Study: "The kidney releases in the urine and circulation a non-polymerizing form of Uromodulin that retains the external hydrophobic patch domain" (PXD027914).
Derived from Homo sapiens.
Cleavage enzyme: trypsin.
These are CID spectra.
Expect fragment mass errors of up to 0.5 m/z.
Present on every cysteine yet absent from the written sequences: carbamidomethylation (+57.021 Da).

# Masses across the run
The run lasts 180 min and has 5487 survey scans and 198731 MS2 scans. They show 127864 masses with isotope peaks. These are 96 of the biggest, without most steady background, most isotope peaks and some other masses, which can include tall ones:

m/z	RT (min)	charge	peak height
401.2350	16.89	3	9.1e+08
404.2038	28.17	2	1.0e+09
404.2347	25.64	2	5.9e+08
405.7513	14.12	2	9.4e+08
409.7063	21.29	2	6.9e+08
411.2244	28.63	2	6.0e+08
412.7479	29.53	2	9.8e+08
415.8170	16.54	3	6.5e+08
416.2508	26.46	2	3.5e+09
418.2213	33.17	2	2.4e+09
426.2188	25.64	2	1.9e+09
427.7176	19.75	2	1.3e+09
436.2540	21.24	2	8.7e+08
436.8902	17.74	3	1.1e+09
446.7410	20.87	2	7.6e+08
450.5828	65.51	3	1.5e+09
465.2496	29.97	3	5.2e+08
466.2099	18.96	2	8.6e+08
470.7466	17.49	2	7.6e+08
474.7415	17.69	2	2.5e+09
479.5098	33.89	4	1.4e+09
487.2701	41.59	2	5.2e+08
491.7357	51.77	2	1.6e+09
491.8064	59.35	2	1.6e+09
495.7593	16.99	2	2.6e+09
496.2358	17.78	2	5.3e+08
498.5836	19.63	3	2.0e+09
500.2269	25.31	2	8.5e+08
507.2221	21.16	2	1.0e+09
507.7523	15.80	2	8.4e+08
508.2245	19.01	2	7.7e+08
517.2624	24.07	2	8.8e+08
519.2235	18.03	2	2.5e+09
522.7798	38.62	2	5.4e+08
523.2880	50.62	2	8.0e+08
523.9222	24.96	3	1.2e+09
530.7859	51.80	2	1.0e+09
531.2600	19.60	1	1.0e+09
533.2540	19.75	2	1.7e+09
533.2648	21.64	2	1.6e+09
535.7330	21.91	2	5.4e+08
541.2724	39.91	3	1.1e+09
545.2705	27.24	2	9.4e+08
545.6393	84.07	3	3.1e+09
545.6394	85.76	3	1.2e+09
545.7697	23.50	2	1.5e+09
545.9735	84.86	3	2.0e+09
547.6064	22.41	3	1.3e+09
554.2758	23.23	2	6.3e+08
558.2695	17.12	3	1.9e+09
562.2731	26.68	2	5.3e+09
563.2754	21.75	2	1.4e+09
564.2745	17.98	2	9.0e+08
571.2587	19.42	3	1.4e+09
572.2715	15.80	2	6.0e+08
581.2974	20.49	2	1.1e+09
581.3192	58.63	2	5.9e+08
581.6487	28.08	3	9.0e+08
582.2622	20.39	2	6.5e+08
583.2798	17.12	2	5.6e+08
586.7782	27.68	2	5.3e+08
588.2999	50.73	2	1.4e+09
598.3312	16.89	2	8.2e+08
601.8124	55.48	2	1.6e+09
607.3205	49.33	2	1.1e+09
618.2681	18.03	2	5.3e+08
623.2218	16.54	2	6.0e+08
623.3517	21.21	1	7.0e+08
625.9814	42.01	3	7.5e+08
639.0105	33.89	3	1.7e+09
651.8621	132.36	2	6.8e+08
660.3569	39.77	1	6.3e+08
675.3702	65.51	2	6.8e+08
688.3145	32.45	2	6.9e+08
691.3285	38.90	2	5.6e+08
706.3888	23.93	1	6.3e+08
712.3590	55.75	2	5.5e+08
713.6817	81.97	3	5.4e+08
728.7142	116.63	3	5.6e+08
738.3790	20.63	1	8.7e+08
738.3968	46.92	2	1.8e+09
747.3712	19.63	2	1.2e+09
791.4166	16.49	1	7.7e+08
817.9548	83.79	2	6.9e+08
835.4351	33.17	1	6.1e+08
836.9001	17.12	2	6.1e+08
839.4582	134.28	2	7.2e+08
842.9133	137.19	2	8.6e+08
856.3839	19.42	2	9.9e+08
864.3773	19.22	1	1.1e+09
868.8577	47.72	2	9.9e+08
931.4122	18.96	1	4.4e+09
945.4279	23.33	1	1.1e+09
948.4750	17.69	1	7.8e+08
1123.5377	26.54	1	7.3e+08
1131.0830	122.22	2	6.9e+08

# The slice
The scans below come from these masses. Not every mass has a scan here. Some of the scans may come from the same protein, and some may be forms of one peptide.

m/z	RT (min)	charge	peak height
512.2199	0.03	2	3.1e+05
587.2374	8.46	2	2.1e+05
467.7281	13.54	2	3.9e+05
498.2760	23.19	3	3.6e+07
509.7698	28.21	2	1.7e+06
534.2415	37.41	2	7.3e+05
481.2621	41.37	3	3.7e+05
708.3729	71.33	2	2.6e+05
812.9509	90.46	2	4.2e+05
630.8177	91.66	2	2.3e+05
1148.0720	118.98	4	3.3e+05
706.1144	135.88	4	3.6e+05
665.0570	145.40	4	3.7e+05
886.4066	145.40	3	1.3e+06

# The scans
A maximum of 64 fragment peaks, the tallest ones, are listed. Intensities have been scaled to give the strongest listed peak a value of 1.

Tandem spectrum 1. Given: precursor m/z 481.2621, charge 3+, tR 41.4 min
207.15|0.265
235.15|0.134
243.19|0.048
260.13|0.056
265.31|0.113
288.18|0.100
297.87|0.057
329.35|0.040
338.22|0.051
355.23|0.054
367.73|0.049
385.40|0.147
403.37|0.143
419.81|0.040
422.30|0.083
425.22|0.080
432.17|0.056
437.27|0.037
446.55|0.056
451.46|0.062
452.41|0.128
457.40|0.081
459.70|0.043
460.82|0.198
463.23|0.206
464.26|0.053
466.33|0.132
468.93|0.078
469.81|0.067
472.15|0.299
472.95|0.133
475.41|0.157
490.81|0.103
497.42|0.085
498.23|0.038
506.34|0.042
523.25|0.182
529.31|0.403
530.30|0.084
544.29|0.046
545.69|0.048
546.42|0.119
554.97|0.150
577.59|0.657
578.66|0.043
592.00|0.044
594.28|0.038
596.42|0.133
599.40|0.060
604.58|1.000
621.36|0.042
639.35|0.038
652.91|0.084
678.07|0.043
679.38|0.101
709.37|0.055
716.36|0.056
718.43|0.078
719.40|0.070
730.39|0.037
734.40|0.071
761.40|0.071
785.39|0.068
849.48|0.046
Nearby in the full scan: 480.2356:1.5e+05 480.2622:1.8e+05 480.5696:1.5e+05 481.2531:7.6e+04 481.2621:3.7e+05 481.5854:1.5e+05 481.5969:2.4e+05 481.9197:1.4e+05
Best hit: SFVQHWKPSLGR 99%
Fragment annotation: {"y10^2": 604.58, "y5": 529.31, "a2": 207.15, "p-H2O^3": 475.41, "y9^2": 554.97, "y10^3": 403.37, "b2": 235.15, "y11^3": 452.41, "y5^2": 265.31, "y8^2": 490.81, "y5 iso1": 530.30, "y7^2": 422.30, "b7^2": 457.40, "b6": 785.39, "b5": 599.40, "y4": 432.17, "y11^2": 678.07, "y6^2": 329.35}

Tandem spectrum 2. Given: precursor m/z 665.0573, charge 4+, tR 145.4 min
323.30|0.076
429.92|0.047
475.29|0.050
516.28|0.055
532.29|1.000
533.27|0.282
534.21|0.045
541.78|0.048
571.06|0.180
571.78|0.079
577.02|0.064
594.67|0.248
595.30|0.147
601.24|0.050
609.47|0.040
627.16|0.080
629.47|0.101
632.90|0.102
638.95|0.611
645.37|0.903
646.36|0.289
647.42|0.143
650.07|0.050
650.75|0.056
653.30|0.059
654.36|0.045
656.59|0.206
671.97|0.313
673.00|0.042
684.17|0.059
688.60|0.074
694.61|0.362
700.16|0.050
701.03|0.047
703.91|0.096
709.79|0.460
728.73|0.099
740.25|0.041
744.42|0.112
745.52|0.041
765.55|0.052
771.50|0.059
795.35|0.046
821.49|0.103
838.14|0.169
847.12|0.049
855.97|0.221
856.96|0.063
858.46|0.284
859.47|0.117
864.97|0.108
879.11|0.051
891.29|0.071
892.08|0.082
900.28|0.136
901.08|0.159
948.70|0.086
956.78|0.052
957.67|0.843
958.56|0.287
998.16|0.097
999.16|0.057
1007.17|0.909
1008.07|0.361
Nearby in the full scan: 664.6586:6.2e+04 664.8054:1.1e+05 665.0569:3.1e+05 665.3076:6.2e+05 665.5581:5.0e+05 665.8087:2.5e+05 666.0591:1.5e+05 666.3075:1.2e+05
Best hit: WVQEGGSDQRPGPCSSAAAAGPCRR 90%
Fragment annotation: {"b20^2": 1007.17, "y5": 645.37, "y18^2": 957.67, "y18^3": 638.95, "y14^2": 709.79, "y5 iso1": 646.36, "y8": 858.46, "b16-H2O^2": 855.97, "y17^2 or b17^2": 900.28, "b7": 744.42, "b16^2": 864.97, "b15^2": 821.49, "b20-H2O^2": 998.16, "y18-H2O^2": 948.70, "b7 iso1": 745.52}

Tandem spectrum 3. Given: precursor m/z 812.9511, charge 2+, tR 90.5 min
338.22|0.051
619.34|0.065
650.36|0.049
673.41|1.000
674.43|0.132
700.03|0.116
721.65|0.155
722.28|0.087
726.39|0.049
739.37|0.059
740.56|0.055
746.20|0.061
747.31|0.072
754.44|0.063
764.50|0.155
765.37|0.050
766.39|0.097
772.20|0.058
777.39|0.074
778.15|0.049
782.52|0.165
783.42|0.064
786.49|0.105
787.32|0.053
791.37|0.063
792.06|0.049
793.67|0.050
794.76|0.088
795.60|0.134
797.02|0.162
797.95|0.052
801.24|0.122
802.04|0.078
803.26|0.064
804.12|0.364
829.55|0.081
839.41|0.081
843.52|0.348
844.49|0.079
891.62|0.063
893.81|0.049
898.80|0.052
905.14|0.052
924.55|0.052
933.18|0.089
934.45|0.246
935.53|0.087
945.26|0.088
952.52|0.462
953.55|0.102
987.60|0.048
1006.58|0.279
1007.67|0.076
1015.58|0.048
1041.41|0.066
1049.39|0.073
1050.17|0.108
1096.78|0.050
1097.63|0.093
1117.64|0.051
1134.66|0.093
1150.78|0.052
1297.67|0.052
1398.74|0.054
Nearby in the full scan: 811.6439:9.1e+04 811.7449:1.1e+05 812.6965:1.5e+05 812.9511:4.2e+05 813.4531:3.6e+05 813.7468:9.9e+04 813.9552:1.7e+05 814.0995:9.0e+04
Best hit: ILTYQYGIPTSLQK 99%
Fragment annotation: {"y6": 673.41, "b8": 952.52, "p-H2O^2": 804.12, "y8": 843.52, "y9": 1006.58, "b8-H2O": 934.45, "b6": 782.52, "b6-H2O": 764.50, "y6 iso1": 674.43, "y12^2": 700.03, "y7": 786.49, "b8 iso1": 953.55, "y10": 1134.66, "b7": 839.41, "y8 iso1": 844.49, "y9 iso1": 1007.67, "b5": 619.34, "b6 iso1": 783.42, "a6": 754.44, "y12": 1398.74, "y7 iso1": 787.32, "b10": 1150.78, "a8": 924.55, "y11": 1297.67, "y10-NH3": 1117.64}

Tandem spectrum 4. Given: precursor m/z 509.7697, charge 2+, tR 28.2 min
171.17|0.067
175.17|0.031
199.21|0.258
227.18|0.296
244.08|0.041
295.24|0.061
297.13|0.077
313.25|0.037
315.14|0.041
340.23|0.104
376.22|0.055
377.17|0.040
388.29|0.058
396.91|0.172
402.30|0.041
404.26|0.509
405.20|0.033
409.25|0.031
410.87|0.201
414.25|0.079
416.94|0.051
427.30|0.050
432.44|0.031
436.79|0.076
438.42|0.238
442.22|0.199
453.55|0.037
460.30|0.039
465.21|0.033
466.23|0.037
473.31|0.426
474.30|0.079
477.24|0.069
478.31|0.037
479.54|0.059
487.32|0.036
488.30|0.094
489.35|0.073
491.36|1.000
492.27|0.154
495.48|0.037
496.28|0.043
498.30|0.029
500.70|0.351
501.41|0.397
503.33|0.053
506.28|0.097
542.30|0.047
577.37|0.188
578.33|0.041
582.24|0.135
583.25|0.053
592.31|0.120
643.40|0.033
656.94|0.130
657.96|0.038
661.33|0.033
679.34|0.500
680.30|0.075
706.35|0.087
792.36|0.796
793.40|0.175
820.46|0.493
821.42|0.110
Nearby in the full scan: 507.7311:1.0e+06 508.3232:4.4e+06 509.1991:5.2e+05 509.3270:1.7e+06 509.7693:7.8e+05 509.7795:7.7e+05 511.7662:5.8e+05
Best hit: VVNEAPFSR 99%
Fragment annotation: {"y7": 820.46, "p-H2O^2": 500.70, "b2": 199.21, "y7^2": 410.87, "b4": 442.22, "y5": 577.37, "b6-H2O": 592.31, "y7 iso1": 821.42, "y4": 506.28, "y4-H2O": 488.30, "y6": 706.35, "a4": 414.25, "a2": 171.17, "b3-H2O": 295.24, "b5-NH3": 496.28, "y5 iso1": 578.33, "y8^2": 460.30, "b3": 313.25, "y3": 409.25, "y1": 175.17}

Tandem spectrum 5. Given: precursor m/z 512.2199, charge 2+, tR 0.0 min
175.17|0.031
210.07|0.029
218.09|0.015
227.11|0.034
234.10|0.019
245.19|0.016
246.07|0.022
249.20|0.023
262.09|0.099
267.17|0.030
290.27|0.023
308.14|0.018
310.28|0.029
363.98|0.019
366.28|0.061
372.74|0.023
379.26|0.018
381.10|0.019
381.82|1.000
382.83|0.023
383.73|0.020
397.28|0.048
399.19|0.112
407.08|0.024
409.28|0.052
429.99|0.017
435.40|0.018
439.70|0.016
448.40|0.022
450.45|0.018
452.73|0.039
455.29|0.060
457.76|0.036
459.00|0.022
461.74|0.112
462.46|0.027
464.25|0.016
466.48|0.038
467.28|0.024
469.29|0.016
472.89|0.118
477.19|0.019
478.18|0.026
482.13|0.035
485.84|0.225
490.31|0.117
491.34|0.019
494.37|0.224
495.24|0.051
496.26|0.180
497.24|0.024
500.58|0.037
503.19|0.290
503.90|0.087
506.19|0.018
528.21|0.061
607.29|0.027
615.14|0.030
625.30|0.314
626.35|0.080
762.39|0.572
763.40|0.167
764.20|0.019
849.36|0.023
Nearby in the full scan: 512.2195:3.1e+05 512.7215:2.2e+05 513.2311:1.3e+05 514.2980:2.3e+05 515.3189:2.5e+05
Best hit: TCHESYAR 99%
Fragment annotation: {"y6^2": 381.82, "y6": 762.39, "y5": 625.30, "p-H2O^2": 503.19, "y4": 496.26, "y6 iso1": 763.40, "b3": 399.19, "y7^2": 461.74, "b2": 262.09, "y5 iso1": 626.35, "b4": 528.21, "y3": 409.28, "y1": 175.17, "y5-H2O": 607.29, "y4-H2O": 478.18, "y4 iso1": 497.24, "b7": 849.36, "y2": 246.07}

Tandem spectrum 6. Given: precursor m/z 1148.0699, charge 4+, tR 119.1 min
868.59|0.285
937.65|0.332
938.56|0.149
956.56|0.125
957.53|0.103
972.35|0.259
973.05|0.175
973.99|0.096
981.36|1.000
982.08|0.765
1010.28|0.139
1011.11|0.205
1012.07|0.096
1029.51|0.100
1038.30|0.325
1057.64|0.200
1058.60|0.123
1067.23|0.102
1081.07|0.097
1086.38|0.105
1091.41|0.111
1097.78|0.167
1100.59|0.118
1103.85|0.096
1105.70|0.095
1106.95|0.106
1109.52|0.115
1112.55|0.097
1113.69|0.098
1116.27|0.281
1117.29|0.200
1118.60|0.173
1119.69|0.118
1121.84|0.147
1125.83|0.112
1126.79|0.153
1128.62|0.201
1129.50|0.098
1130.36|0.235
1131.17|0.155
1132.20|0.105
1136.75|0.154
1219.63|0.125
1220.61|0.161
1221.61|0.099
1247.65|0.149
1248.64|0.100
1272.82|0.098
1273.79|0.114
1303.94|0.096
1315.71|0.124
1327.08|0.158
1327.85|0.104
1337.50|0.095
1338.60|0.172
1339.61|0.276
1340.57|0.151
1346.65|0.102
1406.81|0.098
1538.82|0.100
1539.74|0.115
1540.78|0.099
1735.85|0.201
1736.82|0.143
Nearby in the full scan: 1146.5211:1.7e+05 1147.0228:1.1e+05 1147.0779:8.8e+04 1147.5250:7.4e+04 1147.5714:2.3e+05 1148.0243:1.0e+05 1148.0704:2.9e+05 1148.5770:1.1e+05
Best hit: no confident match

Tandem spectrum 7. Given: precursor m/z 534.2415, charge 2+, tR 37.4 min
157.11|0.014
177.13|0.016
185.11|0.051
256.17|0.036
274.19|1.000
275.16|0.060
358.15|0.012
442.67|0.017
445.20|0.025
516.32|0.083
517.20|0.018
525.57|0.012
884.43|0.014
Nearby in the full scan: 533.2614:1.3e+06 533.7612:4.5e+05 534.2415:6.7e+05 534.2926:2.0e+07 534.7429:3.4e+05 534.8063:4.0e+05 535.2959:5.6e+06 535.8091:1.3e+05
Best hit: unknown

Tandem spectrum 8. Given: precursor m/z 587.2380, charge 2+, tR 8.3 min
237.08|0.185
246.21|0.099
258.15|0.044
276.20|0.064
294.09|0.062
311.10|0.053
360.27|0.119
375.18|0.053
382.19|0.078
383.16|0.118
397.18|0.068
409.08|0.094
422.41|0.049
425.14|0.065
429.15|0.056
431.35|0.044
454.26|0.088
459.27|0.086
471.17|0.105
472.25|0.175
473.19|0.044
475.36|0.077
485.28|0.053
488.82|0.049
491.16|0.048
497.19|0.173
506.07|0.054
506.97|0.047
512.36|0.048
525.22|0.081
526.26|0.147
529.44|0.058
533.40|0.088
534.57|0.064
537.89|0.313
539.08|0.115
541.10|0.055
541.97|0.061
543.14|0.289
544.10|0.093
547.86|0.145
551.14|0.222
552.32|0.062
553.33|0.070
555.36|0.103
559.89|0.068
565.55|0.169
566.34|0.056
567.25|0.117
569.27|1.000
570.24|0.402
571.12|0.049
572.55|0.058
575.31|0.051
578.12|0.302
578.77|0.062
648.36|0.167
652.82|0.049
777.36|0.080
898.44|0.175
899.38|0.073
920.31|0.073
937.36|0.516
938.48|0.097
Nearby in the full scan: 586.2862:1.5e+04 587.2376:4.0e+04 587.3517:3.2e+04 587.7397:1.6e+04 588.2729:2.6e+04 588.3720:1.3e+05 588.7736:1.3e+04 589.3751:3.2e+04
Best hit: VHCEPCDEK 99%
Fragment annotation: {"y7": 937.36, "y8^2": 537.89, "p-H2O^2": 578.12, "y4": 551.14, "b2": 237.08, "b7": 898.44, "y5": 648.36, "b4": 526.26, "y7 iso1": 938.48, "y6": 777.36, "b7 iso1": 899.38, "y7-NH3": 920.31, "b3": 397.18, "y2": 276.20, "y4 iso1": 552.32, "y2-H2O": 258.15}

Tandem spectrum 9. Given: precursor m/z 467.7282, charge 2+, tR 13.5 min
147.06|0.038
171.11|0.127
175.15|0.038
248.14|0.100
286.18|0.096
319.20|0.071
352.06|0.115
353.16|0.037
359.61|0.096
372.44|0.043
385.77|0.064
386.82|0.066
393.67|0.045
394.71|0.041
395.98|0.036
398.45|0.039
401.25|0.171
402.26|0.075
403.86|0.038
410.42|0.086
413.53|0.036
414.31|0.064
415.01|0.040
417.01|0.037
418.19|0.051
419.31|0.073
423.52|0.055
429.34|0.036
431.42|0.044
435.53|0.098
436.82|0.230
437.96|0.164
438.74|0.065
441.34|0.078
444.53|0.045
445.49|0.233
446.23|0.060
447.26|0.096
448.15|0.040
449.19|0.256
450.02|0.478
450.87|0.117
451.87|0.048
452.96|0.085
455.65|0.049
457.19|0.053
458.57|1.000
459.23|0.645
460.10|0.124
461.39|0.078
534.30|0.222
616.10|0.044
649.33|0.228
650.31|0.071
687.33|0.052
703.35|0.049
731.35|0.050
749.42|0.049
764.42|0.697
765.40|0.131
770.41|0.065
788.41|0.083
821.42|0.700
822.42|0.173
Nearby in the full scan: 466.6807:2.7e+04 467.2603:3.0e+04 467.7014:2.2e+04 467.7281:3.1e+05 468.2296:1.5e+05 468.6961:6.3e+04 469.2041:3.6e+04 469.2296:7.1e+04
Best hit: LGN(+0.98)DSQATK 99%
Fragment annotation: {"p-H2O^2": 458.57, "y8": 821.42, "y7": 764.42, "y6": 649.33, "y5": 534.30, "y8 iso1": 822.42, "b4": 401.25, "y7 iso1": 765.40, "b2": 171.11, "y2": 248.14, "b3": 286.18, "y4": 447.26, "b8": 788.41, "y3": 319.20, "y6 iso1": 650.31, "b8-H2O": 770.41, "b7": 687.33, "y4 iso1": 448.15, "y1": 147.06, "y4-H2O": 429.34}

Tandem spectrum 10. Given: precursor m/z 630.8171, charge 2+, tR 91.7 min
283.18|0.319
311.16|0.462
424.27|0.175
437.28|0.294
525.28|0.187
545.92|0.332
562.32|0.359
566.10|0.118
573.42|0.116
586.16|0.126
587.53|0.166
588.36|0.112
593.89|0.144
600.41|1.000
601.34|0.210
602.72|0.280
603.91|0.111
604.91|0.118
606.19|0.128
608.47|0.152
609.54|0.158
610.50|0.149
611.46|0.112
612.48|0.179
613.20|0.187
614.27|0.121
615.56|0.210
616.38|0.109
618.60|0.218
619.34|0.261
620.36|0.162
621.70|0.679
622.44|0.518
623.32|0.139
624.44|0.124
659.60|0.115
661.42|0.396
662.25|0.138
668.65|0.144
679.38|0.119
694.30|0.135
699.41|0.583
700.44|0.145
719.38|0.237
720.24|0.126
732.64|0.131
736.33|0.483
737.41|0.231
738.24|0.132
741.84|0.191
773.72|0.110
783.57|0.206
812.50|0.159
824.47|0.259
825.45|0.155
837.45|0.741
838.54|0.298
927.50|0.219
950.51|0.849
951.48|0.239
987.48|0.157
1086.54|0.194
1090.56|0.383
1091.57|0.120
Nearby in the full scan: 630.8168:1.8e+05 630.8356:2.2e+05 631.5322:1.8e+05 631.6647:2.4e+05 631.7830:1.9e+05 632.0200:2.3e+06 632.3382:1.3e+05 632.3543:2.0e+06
Best hit: FYLTGEEVFR 99%
Fragment annotation: {"y8": 950.51, "y7": 837.45, "p-H2O^2": 621.70, "y6": 736.33, "b2": 311.16, "a2": 283.18, "y7 iso1": 838.54, "y8 iso1": 951.48, "y6-NH3": 719.38, "y6 iso1": 737.41, "b9": 1086.54, "b4": 525.28, "b3": 424.27, "y6-NH3 iso1": 720.24, "y5": 679.38}

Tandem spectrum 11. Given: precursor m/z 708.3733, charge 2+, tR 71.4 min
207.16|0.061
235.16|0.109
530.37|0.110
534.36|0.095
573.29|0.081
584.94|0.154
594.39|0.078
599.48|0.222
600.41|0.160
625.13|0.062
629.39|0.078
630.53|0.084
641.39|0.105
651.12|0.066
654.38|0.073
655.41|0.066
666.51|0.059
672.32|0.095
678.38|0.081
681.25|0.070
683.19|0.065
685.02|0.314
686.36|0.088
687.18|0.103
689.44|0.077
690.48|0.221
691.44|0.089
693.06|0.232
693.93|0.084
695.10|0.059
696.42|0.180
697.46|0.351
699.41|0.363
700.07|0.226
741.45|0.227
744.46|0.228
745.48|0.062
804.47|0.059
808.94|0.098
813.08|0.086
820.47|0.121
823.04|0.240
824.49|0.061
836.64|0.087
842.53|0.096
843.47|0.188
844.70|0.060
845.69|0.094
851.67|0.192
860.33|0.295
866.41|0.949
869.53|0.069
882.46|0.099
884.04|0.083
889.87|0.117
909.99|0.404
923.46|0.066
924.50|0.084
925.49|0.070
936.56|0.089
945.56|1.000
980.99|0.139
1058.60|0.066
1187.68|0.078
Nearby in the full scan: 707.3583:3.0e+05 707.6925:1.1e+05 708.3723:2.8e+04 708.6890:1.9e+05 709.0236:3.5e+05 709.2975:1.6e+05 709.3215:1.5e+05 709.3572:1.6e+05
Best hit: VEENTVDVEILR 90%
Fragment annotation: {"p-H2O^2": 699.41, "y6": 744.46, "y7": 843.47, "y4": 530.37, "b6": 672.32, "b5": 573.29, "y10": 1187.68, "y5": 629.39, "y10^2": 594.39, "b6-H2O": 654.38, "b8-NH3": 869.53, "y9": 1058.60, "y6 iso1": 745.48}

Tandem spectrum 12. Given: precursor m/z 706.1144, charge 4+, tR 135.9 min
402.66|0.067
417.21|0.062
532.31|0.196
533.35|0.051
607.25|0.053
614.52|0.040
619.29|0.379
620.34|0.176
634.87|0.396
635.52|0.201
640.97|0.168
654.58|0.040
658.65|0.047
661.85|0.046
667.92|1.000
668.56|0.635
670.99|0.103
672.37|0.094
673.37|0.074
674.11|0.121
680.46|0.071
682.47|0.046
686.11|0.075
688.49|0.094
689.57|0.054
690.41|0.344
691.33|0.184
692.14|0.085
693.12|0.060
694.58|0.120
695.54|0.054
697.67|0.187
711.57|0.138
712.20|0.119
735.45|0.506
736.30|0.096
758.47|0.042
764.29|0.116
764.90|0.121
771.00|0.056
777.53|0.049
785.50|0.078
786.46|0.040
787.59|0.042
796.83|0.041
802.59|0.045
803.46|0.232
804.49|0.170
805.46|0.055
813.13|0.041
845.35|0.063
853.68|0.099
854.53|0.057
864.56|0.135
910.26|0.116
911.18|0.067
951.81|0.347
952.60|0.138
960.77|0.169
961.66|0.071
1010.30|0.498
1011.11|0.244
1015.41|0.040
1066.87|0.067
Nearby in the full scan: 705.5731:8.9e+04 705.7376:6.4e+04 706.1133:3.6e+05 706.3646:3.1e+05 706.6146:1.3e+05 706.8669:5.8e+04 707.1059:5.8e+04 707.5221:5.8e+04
Best hit: SLDREAETIKN(+0.98)GIYNITVLASDQGGR 80%; SLDREAETIKNGIYN(+0.98)ITVLASDQGGR 10%
These differ only in where the modification sits.
Fragment annotation for the leading candidate: {"b18^2": 1010.30, "y6": 619.29, "b17-H2O^2 or y18-H2O^2": 951.81, "y7": 690.41, "y8": 803.46, "y5": 532.31, "y13^2": 697.67, "y7 iso1": 691.33, "y6 iso1": 620.34, "y18^2 or b17^2": 960.77, "y18^3 or b17^3": 640.97, "b19^3 or y20-H2O^3": 711.57, "b21^3": 764.29, "b16^2": 910.26, "b15^2": 853.68, "b6": 672.37, "y13-H2O^2": 688.49, "y8-H2O": 785.50, "y4": 417.21, "y5 iso1": 533.35, "b9": 1015.41}

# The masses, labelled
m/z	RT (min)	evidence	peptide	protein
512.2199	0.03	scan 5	TCHESYAR	MAN1C1
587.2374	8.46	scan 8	VHCEPCDEK	IGFBP5
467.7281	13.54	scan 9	LGN(+0.98)DSQATK	TREH
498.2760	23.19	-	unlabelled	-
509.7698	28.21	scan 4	VVNEAPFSR	DSC2
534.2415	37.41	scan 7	unlabelled	-
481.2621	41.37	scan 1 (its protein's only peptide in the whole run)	SFVQHWKPSLGR	NTN4 (rests on one peptide)
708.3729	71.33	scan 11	VEENTVDVEILR	DSC2
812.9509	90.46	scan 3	ILTYQYGIPTSLQK	TREH
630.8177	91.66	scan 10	FYLTGEEVFR	MAN1C1
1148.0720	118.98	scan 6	unlabelled	-
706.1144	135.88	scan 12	SLDREAETIKN(+0.98)GIYNITVLASDQGGR (site uncertain)	DSC2
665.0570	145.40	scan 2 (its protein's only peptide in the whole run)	WVQEGGSDQRPGPCSSAAAAGPCRR	TNFRSF18 (rests on one peptide)
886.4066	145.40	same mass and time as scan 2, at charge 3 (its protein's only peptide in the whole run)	WVQEGGSDQRPGPCSSAAAAGPCRR	TNFRSF18 (rests on one peptide)

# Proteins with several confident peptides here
- Scans 3 and 9: 2 peptides of Trehalase (TREH, O43280). These scans cover residues 367-375 and 444-457 of its 583 residues.
- Scans 4, 11 and 12: 3 peptides of Desmocollin-2 (DSC2, Q02487). These scans cover residues 364-375, 437-445 and 532-557 of its 901 residues.
- Scans 5 and 10: 2 peptides of Mannosyl-oligosaccharide 1,2-alpha-mannosidase IC (MAN1C1, Q9NR34). These scans cover residues 272-281 and 484-491 of its 630 residues.